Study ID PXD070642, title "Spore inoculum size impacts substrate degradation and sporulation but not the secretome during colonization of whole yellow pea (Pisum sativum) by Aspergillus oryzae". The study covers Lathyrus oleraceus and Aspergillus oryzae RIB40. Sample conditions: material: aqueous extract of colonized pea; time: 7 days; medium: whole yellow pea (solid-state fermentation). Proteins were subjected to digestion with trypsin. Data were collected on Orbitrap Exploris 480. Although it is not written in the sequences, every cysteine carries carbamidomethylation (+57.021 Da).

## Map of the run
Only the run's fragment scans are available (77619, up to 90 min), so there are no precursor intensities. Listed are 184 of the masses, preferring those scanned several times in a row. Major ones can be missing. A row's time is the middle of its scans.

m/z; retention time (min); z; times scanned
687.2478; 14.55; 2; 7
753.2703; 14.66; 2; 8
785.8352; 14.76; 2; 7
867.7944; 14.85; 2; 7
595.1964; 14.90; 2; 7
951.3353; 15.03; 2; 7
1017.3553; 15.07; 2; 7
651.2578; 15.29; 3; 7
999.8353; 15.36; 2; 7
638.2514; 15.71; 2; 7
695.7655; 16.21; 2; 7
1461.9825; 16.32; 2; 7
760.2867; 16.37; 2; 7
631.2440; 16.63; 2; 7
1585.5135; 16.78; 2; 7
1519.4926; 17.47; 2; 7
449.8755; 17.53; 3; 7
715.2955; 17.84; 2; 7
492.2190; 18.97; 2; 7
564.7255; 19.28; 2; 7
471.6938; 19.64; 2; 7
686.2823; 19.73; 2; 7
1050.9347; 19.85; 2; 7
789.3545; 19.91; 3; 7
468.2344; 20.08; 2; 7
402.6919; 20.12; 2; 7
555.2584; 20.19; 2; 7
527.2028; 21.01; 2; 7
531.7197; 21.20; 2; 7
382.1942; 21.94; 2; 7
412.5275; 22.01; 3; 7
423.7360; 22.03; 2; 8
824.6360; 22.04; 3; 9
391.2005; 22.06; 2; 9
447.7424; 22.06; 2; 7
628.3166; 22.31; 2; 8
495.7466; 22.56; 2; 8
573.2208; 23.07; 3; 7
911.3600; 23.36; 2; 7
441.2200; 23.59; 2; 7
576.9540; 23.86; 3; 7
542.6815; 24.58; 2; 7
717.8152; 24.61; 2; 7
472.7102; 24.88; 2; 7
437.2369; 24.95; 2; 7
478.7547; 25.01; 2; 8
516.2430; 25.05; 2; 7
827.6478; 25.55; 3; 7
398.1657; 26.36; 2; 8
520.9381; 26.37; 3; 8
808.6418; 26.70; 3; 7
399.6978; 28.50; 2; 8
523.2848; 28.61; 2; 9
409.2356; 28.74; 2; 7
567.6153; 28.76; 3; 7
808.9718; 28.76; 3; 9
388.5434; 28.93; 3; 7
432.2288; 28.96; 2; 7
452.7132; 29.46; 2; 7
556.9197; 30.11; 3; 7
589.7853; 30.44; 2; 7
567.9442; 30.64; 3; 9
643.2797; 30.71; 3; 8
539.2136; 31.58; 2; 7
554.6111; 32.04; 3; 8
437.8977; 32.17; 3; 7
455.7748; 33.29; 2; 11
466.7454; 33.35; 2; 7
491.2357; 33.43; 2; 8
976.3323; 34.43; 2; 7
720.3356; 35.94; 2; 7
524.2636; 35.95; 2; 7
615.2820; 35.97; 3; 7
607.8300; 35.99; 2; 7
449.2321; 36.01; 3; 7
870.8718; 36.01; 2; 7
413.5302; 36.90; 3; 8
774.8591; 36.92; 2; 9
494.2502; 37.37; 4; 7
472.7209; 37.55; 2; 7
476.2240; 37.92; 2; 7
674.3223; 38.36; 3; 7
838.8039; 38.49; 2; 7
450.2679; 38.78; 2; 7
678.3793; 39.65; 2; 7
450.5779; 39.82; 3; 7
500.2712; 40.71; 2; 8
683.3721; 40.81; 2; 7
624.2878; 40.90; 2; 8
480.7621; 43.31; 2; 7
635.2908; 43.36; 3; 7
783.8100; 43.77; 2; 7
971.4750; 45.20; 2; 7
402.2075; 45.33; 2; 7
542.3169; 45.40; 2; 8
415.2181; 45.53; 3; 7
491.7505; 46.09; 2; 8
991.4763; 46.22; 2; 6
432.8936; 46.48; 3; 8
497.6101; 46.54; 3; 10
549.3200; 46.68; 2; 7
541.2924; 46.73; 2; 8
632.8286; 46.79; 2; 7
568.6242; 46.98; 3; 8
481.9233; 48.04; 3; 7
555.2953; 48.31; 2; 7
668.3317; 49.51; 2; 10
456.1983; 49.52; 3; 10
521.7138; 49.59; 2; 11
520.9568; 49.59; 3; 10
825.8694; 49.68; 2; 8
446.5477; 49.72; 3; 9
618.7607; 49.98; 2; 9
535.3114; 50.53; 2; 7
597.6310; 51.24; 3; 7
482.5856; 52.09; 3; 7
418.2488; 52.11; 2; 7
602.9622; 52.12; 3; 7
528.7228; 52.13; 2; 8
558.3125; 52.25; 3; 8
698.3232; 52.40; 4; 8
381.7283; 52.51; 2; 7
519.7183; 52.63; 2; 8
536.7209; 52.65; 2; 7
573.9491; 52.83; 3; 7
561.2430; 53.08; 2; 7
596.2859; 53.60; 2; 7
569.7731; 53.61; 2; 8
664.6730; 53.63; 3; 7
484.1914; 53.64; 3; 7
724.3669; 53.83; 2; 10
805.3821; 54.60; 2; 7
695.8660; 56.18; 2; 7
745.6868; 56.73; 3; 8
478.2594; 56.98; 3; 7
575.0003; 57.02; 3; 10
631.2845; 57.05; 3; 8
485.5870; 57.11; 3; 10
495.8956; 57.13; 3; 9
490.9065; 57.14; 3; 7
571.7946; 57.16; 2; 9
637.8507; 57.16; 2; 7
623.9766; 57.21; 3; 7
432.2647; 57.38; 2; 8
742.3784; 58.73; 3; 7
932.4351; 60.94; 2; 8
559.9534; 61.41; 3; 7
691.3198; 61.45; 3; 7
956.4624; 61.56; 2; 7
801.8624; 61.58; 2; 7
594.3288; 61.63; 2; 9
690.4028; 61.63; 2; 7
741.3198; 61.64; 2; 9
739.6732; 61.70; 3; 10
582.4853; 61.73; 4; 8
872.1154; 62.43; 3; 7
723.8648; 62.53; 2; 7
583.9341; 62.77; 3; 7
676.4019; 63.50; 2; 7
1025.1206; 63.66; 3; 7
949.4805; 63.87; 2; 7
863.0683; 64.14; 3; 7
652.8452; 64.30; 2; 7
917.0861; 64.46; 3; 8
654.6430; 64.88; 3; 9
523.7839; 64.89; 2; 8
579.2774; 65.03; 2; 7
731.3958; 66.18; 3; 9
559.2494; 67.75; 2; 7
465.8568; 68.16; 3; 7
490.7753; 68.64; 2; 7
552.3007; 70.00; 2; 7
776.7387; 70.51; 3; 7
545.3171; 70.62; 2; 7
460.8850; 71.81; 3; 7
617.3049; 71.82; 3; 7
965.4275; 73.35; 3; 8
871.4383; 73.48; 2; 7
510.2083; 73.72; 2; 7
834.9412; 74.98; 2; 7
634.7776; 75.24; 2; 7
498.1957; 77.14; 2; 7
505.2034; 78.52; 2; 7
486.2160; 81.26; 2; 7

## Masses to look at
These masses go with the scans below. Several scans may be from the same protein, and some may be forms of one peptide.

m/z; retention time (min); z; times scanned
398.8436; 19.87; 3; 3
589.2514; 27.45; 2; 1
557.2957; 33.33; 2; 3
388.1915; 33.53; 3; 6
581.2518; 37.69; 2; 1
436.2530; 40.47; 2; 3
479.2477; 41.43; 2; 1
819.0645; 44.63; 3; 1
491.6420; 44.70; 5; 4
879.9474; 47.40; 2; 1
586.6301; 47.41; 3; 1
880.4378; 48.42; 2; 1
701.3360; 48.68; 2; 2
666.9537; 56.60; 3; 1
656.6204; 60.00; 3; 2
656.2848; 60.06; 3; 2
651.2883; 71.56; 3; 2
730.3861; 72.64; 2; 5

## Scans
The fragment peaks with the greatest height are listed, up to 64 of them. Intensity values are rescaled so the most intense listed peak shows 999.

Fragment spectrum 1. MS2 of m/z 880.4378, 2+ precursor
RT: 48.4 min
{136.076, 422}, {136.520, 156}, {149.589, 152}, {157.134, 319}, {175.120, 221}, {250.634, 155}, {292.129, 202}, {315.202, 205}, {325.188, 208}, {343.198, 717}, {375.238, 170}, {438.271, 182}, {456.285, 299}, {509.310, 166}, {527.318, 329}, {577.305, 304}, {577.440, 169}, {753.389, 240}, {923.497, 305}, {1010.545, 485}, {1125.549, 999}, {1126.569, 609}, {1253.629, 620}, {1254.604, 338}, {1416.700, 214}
Potential peptides:
1. AIGTYQN[Deamidated]SGLSQYTVR picked at isotope +1	probable
Peak labels: 175.120 is y1, 375.238 is y3, 753.389 is y6, 923.497 is y8, 1010.545 is y9, 1125.549 is y10, 1253.629 is y11, 1416.700 is y12, 343.198 is b4, 325.188 is b4-H2O, 157.134 is a2, 315.202 is a4, 292.129 is internal YQ, 136.076 is imm(Y)

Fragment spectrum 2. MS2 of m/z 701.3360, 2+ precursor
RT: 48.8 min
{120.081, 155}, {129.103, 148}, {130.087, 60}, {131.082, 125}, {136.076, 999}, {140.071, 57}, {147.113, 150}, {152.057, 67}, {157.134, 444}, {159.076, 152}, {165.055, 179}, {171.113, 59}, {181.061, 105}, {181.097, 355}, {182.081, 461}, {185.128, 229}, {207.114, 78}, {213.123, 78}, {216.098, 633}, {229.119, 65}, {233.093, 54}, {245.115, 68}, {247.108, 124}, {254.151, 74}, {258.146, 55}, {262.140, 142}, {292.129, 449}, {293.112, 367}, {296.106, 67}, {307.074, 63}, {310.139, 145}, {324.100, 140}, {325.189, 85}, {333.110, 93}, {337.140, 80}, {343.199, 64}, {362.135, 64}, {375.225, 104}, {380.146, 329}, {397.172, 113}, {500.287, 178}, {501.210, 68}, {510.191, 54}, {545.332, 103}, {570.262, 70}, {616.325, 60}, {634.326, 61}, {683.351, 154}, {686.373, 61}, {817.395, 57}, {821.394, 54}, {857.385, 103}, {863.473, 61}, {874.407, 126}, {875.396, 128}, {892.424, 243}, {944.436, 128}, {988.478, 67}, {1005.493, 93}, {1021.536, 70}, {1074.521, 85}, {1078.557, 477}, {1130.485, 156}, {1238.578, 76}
Potential peptides:
1. AIGTYQNSGLSQY	confident
Peak labels: 182.081 is y1, 310.139 is y2, 397.172 is y3, 185.128 is b2, 343.199 is b4, 634.326 is b6, 892.424 is b9, 1005.493 is b10, 292.129 is y2-H2O, 293.112 is y2-NH3, 380.146 is y3-NH3, 325.189 is b4-H2O, 817.395 is b8-H2O, 874.407 is b9-H2O, 875.396 is b9-NH3, 988.478 is b10-NH3, 1074.521 is b11-H2O, 157.134 is a2, 131.082 is internal GT-CO, 159.076 is internal GT, 171.113 is internal IG, 216.098 is internal SQ, 258.146 is internal SGL, 136.076 is imm(Y)

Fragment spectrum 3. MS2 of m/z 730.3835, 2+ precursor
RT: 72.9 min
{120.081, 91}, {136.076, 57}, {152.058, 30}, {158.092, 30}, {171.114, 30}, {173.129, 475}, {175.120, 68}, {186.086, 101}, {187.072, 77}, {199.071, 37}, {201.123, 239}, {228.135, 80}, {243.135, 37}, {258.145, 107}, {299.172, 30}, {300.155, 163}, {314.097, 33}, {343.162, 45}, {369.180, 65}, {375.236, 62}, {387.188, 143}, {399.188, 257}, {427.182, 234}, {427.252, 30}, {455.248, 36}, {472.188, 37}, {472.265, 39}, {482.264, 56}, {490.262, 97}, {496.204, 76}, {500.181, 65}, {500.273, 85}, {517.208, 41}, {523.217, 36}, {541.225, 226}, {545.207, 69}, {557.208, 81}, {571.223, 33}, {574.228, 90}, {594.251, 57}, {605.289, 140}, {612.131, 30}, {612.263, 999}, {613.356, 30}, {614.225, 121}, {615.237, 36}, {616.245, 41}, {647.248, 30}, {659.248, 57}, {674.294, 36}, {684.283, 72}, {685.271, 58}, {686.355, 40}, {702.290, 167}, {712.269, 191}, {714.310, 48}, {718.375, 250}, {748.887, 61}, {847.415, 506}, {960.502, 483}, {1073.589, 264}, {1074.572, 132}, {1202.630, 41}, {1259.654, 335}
Potential peptides:
1. SLGELLELDDTVR	confident
Peak labels: 175.120 is y1, 375.236 is y3, 490.262 is y4, 605.289 is y5, 718.375 is y6, 847.415 is y7, 960.502 is y8, 1073.589 is y9, 1202.630 is y10, 1259.654 is y11, 201.123 is b2, 258.145 is b3, 387.188 is b4, 500.273 is b5, 613.356 is b6, 158.092 is y1-NH3, 369.180 is b4-H2O, 482.264 is b5-H2O, 173.129 is a2, 171.114 is internal LG, 187.072 is internal GE, 243.135 is internal EL, 300.155 is internal LGE

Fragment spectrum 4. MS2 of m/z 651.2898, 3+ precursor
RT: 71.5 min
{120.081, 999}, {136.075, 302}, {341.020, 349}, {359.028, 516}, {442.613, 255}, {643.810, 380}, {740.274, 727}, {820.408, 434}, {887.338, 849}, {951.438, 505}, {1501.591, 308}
Potential peptides:
1. HEDDGWFLMSEAASIDK picked at isotope +1	probable
Peak labels: 820.408 is y8, 951.438 is y9, 740.274 is b6, 887.338 is b7, 120.081 is imm(F)

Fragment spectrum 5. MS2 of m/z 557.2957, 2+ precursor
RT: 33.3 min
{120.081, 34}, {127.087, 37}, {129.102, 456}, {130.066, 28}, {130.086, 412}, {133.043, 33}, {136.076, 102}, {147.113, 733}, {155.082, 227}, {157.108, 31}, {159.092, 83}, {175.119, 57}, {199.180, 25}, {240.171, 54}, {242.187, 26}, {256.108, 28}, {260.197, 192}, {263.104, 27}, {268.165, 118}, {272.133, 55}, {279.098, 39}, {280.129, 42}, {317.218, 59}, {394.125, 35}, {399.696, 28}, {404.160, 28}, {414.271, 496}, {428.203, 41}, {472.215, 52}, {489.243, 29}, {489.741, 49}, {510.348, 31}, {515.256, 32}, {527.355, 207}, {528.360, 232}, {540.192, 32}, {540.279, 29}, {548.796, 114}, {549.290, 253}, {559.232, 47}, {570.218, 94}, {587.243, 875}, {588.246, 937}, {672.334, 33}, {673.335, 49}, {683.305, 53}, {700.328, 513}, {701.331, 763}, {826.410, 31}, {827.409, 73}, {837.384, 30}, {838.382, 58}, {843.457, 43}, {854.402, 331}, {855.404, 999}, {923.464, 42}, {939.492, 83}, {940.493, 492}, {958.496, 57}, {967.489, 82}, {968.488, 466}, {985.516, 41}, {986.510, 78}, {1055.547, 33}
Potential peptides:
1. RDAEDLPGLK	confident
Peak labels: 147.113 is y1, 260.197 is y2, 317.218 is y3, 414.271 is y4, 527.355 is y5, 272.133 is b2, 472.215 is b4, 587.243 is b5, 700.328 is b6, 854.402 is b8, 967.489 is b9, 129.102 is y1-H2O, 130.086 is y1-NH3, 242.187 is y2-H2O, 570.218 is b5-NH3, 683.305 is b6-NH3, 672.334 is a6, 826.410 is a8, 939.492 is a9, 127.087 is internal PG-CO, 155.082 is internal PG, 268.165 is internal LPG

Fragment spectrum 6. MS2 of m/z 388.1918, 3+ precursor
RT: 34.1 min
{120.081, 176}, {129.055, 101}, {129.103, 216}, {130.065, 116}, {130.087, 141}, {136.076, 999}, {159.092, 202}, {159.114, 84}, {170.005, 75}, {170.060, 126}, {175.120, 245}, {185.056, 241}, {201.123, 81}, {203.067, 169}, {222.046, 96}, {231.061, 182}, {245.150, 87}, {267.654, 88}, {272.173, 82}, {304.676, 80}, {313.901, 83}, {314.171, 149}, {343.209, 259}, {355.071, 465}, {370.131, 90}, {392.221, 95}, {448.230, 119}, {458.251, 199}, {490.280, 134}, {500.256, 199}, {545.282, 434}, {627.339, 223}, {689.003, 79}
Potential peptides:
1. YSEGVHFPAR	confident
Peak labels: 175.120 is y1, 343.209 is y3, 490.280 is y4, 627.339 is y5, 314.171 is y5++, 392.221 is y7++, 500.256 is y9++, 448.230 is y8-NH3++, 120.081 is imm(F), 136.076 is imm(Y)

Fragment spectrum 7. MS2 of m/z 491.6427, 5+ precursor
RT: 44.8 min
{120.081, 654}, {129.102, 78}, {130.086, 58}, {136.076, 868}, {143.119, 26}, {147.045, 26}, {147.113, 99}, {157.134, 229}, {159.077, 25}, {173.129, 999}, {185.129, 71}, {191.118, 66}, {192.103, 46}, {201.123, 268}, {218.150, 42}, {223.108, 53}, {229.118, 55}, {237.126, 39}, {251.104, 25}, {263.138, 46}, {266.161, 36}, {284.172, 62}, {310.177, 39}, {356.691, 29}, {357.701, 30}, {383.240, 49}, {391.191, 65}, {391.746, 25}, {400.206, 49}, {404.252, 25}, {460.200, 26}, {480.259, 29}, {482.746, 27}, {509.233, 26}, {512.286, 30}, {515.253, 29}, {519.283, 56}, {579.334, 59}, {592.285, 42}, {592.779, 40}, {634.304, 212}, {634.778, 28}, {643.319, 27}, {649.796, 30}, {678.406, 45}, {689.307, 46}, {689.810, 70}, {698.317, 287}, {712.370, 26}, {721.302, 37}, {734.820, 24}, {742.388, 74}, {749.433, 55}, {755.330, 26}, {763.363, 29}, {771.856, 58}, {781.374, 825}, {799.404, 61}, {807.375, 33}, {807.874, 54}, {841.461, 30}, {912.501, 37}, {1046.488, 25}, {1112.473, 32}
Potential peptides:
1. YTLHAGVVAFPDHQENYEVHK	confident
Peak labels: 147.113 is y1, 284.172 is y2, 383.240 is y3, 512.286 is y4, 1046.488 is y8, 592.285 is y9++, 649.796 is y10++, 698.317 is y11++, 771.856 is y12++, 807.375 is y13++, 515.253 is b4, 643.319 is b6, 742.388 is b7, 841.461 is b8, 912.501 is b9, 129.102 is y1-H2O, 130.086 is y1-NH3, 266.161 is y2-H2O, 689.307 is y11-H2O++, 689.810 is y11-NH3++, 237.126 is a2, 120.081 is imm(F), 136.076 is imm(Y), 807.874 is y13++ isotope

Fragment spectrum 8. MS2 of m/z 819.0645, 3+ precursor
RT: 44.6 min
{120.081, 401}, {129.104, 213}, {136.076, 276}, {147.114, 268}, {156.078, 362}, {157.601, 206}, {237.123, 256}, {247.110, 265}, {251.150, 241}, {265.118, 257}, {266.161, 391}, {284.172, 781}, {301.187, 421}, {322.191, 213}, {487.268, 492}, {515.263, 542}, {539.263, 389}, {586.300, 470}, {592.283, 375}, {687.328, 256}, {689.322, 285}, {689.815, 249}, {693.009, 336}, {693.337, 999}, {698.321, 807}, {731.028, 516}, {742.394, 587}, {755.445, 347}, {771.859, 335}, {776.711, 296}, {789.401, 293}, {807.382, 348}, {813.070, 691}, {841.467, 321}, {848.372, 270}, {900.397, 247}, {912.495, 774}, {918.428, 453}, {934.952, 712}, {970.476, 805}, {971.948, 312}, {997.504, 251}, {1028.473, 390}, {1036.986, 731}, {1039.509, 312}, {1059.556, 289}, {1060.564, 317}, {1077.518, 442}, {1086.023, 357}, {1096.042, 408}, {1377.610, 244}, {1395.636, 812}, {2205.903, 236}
Potential peptides:
1. YTLHAGVVAFPDHQENYEVHK picked at isotope +1	confident
Peak labels: 147.114 is y1, 284.172 is y2, 789.401 is y6, 918.428 is y7, 592.283 is y9++, 1395.636 is y11, 698.321 is y11++, 771.859 is y12++, 807.382 is y13++, 934.952 is y16++, 970.476 is y17++, 693.009 is y18+++, 265.118 is b2, 515.263 is b4, 586.300 is b5, 742.394 is b7, 841.467 is b8, 912.495 is b9, 1059.556 is b10, 971.948 is b17++, 1086.023 is b19++, 129.104 is y1-H2O, 266.161 is y2-H2O, 1028.473 is y8-H2O, 1377.610 is y11-H2O, 689.322 is y11-H2O++, 689.815 is y11-NH3++, 247.110 is b2-H2O, 1077.518 is b19-NH3++, 237.123 is a2, 487.268 is a4, 813.070 is prec-NH3+++, 251.150 is internal LH, 322.191 is internal LHA, 120.081 is imm(F), 136.076 is imm(Y), 693.337 is y18+++ isotope, 1060.564 is b10 isotope

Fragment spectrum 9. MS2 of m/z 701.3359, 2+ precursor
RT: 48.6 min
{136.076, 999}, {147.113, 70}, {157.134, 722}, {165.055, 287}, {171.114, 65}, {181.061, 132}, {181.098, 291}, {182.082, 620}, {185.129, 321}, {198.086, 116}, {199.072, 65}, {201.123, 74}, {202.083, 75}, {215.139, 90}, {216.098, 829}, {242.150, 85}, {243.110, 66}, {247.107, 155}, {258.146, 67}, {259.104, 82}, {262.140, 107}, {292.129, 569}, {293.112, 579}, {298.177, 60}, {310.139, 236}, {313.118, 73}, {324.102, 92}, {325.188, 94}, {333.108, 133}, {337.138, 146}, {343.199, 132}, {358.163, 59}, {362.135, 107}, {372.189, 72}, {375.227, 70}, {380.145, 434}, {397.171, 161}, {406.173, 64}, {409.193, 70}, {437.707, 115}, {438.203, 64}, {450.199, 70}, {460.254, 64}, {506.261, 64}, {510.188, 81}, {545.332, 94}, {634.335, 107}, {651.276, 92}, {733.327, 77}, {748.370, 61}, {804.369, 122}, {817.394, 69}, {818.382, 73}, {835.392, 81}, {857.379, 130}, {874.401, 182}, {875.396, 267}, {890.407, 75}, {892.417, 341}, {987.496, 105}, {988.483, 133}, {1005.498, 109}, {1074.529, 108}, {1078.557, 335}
The same precursor as scan 2 and at about the same time. Shared peaks include scan 2's b2, b4, b9, b10, y1, y2 and y3.
Potential peptides:
1. AIGTYQNSGLSQY	confident
Peak labels: 182.082 is y1, 310.139 is y2, 397.171 is y3, 185.129 is b2, 242.150 is b3, 343.199 is b4, 506.261 is b5, 748.370 is b7, 835.392 is b8, 892.417 is b9, 1005.498 is b10, 292.129 is y2-H2O, 293.112 is y2-NH3, 380.145 is y3-NH3, 325.188 is b4-H2O, 817.394 is b8-H2O, 874.401 is b9-H2O, 875.396 is b9-NH3, 987.496 is b10-H2O, 988.483 is b10-NH3, 1074.529 is b11-H2O, 157.134 is a2, 171.114 is internal IG, 198.086 is internal SQ-H2O, 201.123 is internal LS, 202.083 is internal NS, 216.098 is internal SQ, 243.110 is internal QN, 258.146 is internal SGL, 259.104 is internal NSG, 372.189 is internal NSGL, 406.173 is internal YQN, 450.199 is internal GTYQ, 136.076 is imm(Y)

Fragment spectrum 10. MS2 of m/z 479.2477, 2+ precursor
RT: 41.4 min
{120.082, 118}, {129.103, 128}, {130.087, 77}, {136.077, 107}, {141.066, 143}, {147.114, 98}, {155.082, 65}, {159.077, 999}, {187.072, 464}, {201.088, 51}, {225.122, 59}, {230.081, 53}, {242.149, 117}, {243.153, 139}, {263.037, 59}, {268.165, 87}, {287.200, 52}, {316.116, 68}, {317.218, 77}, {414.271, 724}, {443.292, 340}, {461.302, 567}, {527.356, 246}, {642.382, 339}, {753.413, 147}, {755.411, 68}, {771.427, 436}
Against scan 5, the neutral mass is about 156.10 Da lighter. The peaks in common include that scan's y1, y3, y4 and y5. Shifted by that mass: scan 5's b4 to 316.116 (b3 here).
Potential peptides:
1. DAEDLPGLK	confident
Peak labels: 147.114 is y1, 317.218 is y3, 414.271 is y4, 527.356 is y5, 642.382 is y6, 771.427 is y7, 187.072 is b2, 316.116 is b3, 129.103 is y1-H2O, 130.087 is y1-NH3, 753.413 is y7-H2O, 159.077 is a2, 155.082 is internal PG, 201.088 is internal AE, 268.165 is internal LPG

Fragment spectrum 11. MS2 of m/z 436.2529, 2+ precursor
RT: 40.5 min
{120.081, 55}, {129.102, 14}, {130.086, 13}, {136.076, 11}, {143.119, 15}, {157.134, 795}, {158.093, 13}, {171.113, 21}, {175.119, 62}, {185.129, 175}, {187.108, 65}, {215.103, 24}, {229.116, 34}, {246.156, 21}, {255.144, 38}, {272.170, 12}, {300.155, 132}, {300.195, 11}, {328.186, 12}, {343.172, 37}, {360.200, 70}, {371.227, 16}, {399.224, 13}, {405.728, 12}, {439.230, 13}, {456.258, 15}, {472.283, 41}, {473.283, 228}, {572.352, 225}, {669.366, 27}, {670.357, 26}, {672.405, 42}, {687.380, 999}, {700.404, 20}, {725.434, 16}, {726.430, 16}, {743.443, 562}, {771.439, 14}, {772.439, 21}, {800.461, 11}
Potential peptides:
1. AIDVLNAR	confident
Peak labels: 175.119 is y1, 246.156 is y2, 360.200 is y3, 473.283 is y4, 572.352 is y5, 687.380 is y6, 800.461 is y7, 185.129 is b2, 300.155 is b3, 399.224 is b4, 158.093 is y1-NH3, 343.172 is y3-NH3, 456.258 is y4-NH3, 669.366 is y6-H2O, 670.357 is y6-NH3, 157.134 is a2, 371.227 is a4, 187.108 is internal DV-CO, 215.103 is internal DV, 328.186 is internal IDV

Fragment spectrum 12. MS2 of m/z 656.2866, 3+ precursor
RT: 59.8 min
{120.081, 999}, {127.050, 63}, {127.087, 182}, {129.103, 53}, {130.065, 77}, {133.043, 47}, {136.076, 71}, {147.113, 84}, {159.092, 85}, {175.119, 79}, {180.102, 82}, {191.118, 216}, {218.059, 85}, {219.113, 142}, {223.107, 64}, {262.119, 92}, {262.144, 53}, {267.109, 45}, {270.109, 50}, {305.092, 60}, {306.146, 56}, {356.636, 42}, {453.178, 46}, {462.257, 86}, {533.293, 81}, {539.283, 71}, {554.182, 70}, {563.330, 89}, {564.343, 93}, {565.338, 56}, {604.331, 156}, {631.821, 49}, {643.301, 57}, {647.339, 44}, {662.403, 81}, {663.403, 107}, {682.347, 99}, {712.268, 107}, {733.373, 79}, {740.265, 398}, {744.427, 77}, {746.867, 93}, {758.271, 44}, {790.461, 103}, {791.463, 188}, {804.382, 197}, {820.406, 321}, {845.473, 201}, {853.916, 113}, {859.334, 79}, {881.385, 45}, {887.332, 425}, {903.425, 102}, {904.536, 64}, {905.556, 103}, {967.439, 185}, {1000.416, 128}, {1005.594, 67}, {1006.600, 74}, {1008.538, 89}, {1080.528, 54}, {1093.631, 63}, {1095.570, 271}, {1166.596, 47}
Potential peptides:
1. HEDDGWFLM[Oxidation]SEAASIDK	confident
Peak labels: 147.113 is y1, 462.257 is y4, 533.293 is y5, 604.331 is y6, 733.373 is y7, 820.406 is y8, 967.439 is y9, 1080.528 is y10, 267.109 is b2, 554.182 is b5, 740.265 is b6, 887.332 is b7, 1000.416 is b8, 129.103 is y1-H2O, 712.268 is a6, 859.334 is a7, 120.081 is imm(F), 159.092 is imm(W)
Likely interfering peptide: CGSTLQVFQIR (2+), giving 175.119 is y1, 218.059 is b2, 305.092 is b3, 563.330 is y4, 662.403 is y5, 790.461 is y6

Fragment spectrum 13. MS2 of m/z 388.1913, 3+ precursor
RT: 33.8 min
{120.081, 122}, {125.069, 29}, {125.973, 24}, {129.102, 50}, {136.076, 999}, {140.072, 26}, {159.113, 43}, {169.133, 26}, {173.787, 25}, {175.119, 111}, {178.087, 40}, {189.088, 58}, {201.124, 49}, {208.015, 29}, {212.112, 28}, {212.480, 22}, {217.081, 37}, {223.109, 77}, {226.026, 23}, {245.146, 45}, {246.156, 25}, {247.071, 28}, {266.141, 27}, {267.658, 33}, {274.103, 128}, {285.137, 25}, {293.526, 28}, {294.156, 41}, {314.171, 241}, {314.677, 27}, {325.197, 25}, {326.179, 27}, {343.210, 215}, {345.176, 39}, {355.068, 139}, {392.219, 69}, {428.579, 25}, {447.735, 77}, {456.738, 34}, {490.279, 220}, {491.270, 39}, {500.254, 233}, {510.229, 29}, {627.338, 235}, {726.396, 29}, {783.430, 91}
Same precursor as scan 6 and at about the same time. The peaks in common include that scan's y1, y3, y4, y5, y5++, y7++ and y9++.
Potential peptides:
1. YSEGVHFPAR	confident
Peak labels: 175.119 is y1, 246.156 is y2, 343.210 is y3, 490.279 is y4, 627.338 is y5, 314.171 is y5++, 726.396 is y6, 783.430 is y7, 392.219 is y7++, 456.738 is y8++, 500.254 is y9++, 325.197 is y3-H2O, 326.179 is y3-NH3, 447.735 is y8-H2O++, 223.109 is a2, 189.088 is internal SE-CO, 217.081 is internal SE, 274.103 is internal SEG, 285.137 is internal HF, 294.156 is internal GVH, 120.081 is imm(F), 136.076 is imm(Y)

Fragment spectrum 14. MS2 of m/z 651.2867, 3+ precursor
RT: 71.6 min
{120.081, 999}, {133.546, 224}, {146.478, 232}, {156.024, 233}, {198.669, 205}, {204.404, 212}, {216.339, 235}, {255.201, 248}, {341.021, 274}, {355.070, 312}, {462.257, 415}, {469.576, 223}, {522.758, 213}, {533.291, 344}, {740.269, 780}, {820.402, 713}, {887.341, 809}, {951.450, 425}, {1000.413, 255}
Potential peptides:
1. HEDDGWFLMSEAASIDK picked at isotope +1	probable
Peak labels: 462.257 is y4, 533.291 is y5, 820.402 is y8, 951.450 is y9, 740.269 is b6, 887.341 is b7, 1000.413 is b8, 120.081 is imm(F)

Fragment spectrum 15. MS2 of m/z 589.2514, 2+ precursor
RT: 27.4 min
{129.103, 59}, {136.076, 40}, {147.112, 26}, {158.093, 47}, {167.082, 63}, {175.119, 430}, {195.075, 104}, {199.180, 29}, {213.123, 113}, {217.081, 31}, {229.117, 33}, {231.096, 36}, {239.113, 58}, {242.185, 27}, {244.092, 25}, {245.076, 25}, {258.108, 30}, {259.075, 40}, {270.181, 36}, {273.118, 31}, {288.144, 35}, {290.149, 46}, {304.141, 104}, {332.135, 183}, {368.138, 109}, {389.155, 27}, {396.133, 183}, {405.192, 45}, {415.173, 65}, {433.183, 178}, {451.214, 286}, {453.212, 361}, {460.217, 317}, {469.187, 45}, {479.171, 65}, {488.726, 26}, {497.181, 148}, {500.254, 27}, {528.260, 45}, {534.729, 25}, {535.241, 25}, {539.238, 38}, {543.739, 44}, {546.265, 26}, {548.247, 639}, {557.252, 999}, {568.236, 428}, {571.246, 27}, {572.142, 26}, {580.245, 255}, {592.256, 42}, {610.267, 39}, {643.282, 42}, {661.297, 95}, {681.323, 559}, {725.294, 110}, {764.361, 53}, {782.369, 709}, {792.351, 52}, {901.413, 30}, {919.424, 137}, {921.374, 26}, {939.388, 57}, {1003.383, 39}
Potential peptides:
1. [Gln->pyro-Glu]-QM[Oxidation]HTLDYDR	confident
Peak labels: 175.119 is y1, 290.149 is y2, 453.212 is y3, 568.236 is y4, 681.323 is y5, 782.369 is y6, 919.424 is y7, 460.217 is y7++, 259.075 is b2, 396.133 is b3, 497.181 is b4, 610.267 is b5, 725.294 is b6, 1003.383 is b8, 158.093 is y1-NH3, 273.118 is y2-NH3, 764.361 is y6-H2O, 901.413 is y7-H2O, 451.214 is y7-H2O++, 195.075 is b2-CH4SO, 332.135 is b3-CH4SO, 433.183 is b4-CH4SO, 479.171 is b4-H2O, 546.265 is b5-CH4SO, 592.256 is b5-H2O, 661.297 is b6-CH4SO, 939.388 is b8-CH4SO, 368.138 is a3, 469.187 is a4, 557.252 is prec-CH4SO++, 580.245 is prec-H2O++, 229.117 is internal LD, 239.113 is internal HT, 136.076 is imm(Y)

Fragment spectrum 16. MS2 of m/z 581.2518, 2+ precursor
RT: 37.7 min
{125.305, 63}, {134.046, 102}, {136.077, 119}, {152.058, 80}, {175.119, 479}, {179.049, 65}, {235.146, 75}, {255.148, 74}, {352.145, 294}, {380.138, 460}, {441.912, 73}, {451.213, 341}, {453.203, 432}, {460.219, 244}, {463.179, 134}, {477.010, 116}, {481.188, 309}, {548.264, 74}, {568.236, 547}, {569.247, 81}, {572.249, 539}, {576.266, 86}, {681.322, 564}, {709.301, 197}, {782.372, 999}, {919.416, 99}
Relative to scan 15, the neutral mass is about 16.00 Da lighter. Recurring here: scan 15's y1, y3, y4, y5, y6, y7 and y7++. Shifted by that mass: scan 15's b3 to 380.138, b4 to 481.188, b6 to 709.301.
Potential peptides:
1. [Gln->pyro-Glu]-QMHTLDYDR	confident
Peak labels: 175.119 is y1, 453.203 is y3, 568.236 is y4, 681.322 is y5, 782.372 is y6, 919.416 is y7, 460.219 is y7++, 380.138 is b3, 481.188 is b4, 709.301 is b6, 451.213 is y7-H2O++, 463.179 is b4-H2O, 576.266 is b5-H2O, 352.145 is a3, 572.249 is prec-H2O++, 136.077 is imm(Y)

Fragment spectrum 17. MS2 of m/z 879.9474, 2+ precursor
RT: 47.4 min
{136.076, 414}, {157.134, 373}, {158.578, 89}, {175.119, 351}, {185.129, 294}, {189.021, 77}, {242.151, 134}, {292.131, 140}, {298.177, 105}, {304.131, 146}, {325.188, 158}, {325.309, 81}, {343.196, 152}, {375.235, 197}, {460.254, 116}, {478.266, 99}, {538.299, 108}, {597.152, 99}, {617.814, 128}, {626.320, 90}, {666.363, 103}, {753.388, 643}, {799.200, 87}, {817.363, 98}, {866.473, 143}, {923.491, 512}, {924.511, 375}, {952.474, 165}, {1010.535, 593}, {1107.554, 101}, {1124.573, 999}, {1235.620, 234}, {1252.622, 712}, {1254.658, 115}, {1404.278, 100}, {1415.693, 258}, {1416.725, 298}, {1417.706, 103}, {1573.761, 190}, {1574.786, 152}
Potential peptides:
1. AIGTYQNSGLSQYTVR picked at isotope +1	confident
Peak labels: 175.119 is y1, 375.235 is y3, 538.299 is y4, 666.363 is y5, 753.388 is y6, 866.473 is y7, 923.491 is y8, 1010.535 is y9, 1124.573 is y10, 1252.622 is y11, 1415.693 is y12, 1573.761 is y14, 185.129 is b2, 242.151 is b3, 343.196 is b4, 1107.554 is y10-NH3, 1235.620 is y11-NH3, 617.814 is y11-H2O++, 325.188 is b4-H2O, 157.134 is a2, 292.131 is internal YQ, 136.076 is imm(Y)

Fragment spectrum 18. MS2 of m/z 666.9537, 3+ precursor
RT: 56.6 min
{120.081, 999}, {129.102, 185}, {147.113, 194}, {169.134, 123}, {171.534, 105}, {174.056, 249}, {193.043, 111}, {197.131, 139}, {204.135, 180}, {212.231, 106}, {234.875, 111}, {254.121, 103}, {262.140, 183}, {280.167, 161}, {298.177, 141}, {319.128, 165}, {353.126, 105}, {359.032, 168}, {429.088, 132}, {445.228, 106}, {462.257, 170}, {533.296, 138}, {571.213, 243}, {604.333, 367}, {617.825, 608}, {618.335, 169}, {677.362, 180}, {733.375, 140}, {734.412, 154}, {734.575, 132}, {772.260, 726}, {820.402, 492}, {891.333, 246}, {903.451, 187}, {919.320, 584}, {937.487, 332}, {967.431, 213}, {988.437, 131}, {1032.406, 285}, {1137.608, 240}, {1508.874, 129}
Against scan 12, the neutral mass is about 32.00 Da heavier. The peaks in common include scan 12's y1, y4, y5, y6, y7, y8 and y9. Shifted by that mass: scan 12's b6 to 772.260, b7 to 919.320, b8 to 1032.406.
Potential peptides:
1. HEDDGW[Dioxidation]FLM[Oxidation]SEAASIDK	likely
Peak labels: 147.113 is y1, 262.140 is y2, 462.257 is y4, 533.296 is y5, 604.333 is y6, 733.375 is y7, 820.402 is y8, 967.431 is y9, 772.260 is b6, 919.320 is b7, 1032.406 is b8, 129.102 is y1-H2O, 445.228 is y4-NH3, 891.333 is a7, 120.081 is imm(F)

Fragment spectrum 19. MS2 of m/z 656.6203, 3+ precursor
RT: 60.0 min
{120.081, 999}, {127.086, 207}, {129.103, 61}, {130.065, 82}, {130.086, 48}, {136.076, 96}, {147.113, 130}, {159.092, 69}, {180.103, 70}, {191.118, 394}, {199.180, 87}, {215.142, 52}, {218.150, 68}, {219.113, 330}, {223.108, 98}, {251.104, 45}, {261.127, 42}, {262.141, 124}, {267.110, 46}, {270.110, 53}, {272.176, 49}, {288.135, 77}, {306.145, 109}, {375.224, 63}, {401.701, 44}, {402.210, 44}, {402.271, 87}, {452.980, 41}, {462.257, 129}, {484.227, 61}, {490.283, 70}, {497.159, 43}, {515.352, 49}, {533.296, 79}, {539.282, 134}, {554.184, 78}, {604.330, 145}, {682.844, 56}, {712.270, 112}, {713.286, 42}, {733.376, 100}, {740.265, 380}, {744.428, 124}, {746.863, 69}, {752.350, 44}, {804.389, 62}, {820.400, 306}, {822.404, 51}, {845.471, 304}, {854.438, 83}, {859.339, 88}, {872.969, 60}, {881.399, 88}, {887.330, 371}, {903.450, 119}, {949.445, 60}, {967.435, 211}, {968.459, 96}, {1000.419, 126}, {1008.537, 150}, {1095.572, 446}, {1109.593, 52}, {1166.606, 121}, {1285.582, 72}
Potential peptides:
1. HEDDGWFLM[Oxidation]SEAASIDK picked at isotope +1	confident
Peak labels: 147.113 is y1, 262.141 is y2, 375.224 is y3, 462.257 is y4, 533.296 is y5, 604.330 is y6, 733.376 is y7, 820.400 is y8, 967.435 is y9, 484.227 is y9++, 267.110 is b2, 497.159 is b4, 554.184 is b5, 740.265 is b6, 887.330 is b7, 1000.419 is b8, 129.103 is y1-H2O, 130.086 is y1-NH3, 401.701 is y8-H2O++, 903.450 is y9-CH4SO, 949.445 is y9-H2O, 712.270 is a6, 859.339 is a7, 261.127 is internal LM[Oxidation], 120.081 is imm(F), 159.092 is imm(W)

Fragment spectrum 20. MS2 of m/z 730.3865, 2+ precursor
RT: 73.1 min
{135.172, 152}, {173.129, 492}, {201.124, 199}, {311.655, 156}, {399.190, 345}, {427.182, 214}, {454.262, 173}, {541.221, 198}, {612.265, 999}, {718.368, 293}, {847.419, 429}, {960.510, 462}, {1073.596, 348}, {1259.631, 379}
The same precursor as scan 3 and at about the same time. Shared peaks include that scan's b2, y6, y7, y8, y9 and y11.
Potential peptides:
1. SLGELLELDDTVR	probable
Peak labels: 718.368 is y6, 847.419 is y7, 960.510 is y8, 1073.596 is y9, 1259.631 is y11, 201.124 is b2, 173.129 is a2

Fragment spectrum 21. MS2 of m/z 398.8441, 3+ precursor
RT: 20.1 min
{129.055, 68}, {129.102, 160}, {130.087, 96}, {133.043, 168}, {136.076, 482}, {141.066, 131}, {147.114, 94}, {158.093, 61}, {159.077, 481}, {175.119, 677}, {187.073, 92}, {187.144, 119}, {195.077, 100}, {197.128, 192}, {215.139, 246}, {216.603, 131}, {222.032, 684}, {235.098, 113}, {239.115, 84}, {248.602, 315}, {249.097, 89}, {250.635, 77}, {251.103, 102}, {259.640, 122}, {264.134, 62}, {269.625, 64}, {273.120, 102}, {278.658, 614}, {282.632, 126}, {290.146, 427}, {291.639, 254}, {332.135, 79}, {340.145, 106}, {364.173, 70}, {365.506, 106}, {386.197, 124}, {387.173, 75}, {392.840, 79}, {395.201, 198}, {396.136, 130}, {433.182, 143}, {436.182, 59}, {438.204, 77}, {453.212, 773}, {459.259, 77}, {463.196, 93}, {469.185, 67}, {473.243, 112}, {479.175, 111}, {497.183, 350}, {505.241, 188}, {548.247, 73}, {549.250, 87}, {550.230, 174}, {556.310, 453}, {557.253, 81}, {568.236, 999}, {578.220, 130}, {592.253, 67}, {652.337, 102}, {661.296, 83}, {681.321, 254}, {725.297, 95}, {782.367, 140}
Against scan 15, the neutral mass is about 17.02 Da heavier. Recurring here: that scan's y1, y2, y3, y4, y5 and y6.
Potential peptides:
1. QM[Oxidation]HTLDYDR	confident
Peak labels: 175.119 is y1, 290.146 is y2, 453.212 is y3, 568.236 is y4, 681.321 is y5, 782.367 is y6, 158.093 is y1-NH3, 273.120 is y2-NH3, 436.182 is y3-NH3, 550.230 is y4-H2O, 396.136 is b3-NH3, 497.183 is b4-NH3, 248.602 is b4-H2O++, 249.097 is b4-NH3++, 725.297 is b6-NH3, 392.840 is prec-H2O+++, 187.144 is internal TL-CO, 197.128 is internal TL-H2O, 215.139 is internal TL, 239.115 is internal HT, 136.076 is imm(Y)

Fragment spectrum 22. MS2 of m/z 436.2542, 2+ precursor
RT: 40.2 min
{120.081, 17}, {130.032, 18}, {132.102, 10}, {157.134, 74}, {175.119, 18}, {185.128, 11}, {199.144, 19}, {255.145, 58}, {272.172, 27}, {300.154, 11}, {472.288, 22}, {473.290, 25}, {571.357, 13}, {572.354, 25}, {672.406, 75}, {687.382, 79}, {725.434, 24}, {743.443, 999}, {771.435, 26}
The same precursor as scan 11 and at about the same time. Recurring here: that scan's b2, b3, y1, y4, y5 and y6.
Potential peptides:
1. AIDVLNAR	likely
Peak labels: 175.119 is y1, 473.290 is y4, 572.354 is y5, 687.382 is y6, 185.128 is b2, 300.154 is b3, 157.134 is a2

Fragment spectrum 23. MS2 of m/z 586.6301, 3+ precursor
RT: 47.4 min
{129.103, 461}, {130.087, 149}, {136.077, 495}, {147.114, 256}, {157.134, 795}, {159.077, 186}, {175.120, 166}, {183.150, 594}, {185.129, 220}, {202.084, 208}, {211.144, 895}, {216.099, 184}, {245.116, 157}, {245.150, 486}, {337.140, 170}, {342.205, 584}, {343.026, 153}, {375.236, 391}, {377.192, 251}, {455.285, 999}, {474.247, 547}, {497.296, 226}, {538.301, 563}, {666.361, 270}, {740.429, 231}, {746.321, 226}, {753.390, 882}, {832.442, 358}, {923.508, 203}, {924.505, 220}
Relative to scan 2, the neutral mass is about 356.21 Da heavier. Recurring here: that scan's b2. Moved by the same mass: that scan's y1 to 538.301 (y4 here), y2 to 666.361 (y5 here), y3 to 753.390 (y6 here).
Potential peptides:
1. AIGTYQNSGLSQYTVR	probable
Peak labels: 175.120 is y1, 375.236 is y3, 538.301 is y4, 666.361 is y5, 753.390 is y6, 377.192 is y6++, 923.508 is y8, 185.129 is b2, 157.134 is a2, 136.077 is imm(Y), 924.505 is y8 isotope

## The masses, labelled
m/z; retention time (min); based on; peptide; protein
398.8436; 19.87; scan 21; QM[Oxidation]HTLDYDR; alkaline phosphatase (Q2UC62)
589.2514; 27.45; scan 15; [Gln->pyro-Glu]-QM[Oxidation]HTLDYDR; alkaline phosphatase (Q2UC62)
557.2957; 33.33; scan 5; RDAEDLPGLK; alkaline phosphatase (Q2UC62)
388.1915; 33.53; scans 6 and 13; YSEGVHFPAR; alkaline phosphatase (Q2UC62)
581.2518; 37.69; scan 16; [Gln->pyro-Glu]-QMHTLDYDR; alkaline phosphatase (Q2UC62)
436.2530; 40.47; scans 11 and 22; AIDVLNAR; alkaline phosphatase (Q2UC62)
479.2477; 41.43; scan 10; DAEDLPGLK; alkaline phosphatase (Q2UC62)
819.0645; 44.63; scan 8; YTLHAGVVAFPDHQENYEVHK picked at isotope +1; alkaline phosphatase (Q2UC62)
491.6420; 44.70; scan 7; YTLHAGVVAFPDHQENYEVHK; alkaline phosphatase (Q2UC62)
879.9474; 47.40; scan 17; AIGTYQNSGLSQYTVR picked at isotope +1; alkaline phosphatase (Q2UC62)
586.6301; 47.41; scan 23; AIGTYQNSGLSQYTVR; alkaline phosphatase (Q2UC62)
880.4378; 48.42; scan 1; AIGTYQN[Deamidated]SGLSQYTVR picked at isotope +1; alkaline phosphatase (Q2UC62)
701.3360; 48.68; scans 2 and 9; AIGTYQNSGLSQY; alkaline phosphatase (Q2UC62)
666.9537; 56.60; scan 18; HEDDGW[Dioxidation]FLM[Oxidation]SEAASIDK (uncertain); alkaline phosphatase (Q2UC62), if the peptide is right
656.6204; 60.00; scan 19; HEDDGWFLM[Oxidation]SEAASIDK picked at isotope +1; alkaline phosphatase (Q2UC62)
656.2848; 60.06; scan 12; HEDDGWFLM[Oxidation]SEAASIDK; alkaline phosphatase (Q2UC62)
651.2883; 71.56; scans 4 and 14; HEDDGWFLMSEAASIDK picked at isotope +1; alkaline phosphatase (Q2UC62)
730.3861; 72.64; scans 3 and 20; SLGELLELDDTVR; alkaline phosphatase (Q2UC62)

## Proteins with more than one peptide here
- Scans 1, 2, 3, 4, 5, 6, 7, 8, 9, 10, 11, 12, 13, 14, 15, 16, 17, 19, 20, 21 and 23: 10 peptides of alkaline phosphatase (AO090012000725, Q2UC62). These scans cover residues 401-410, 416-462, 512-527, 534-543 and 548-568 of its 652 residues. Scans 18 and 22 may belong here too.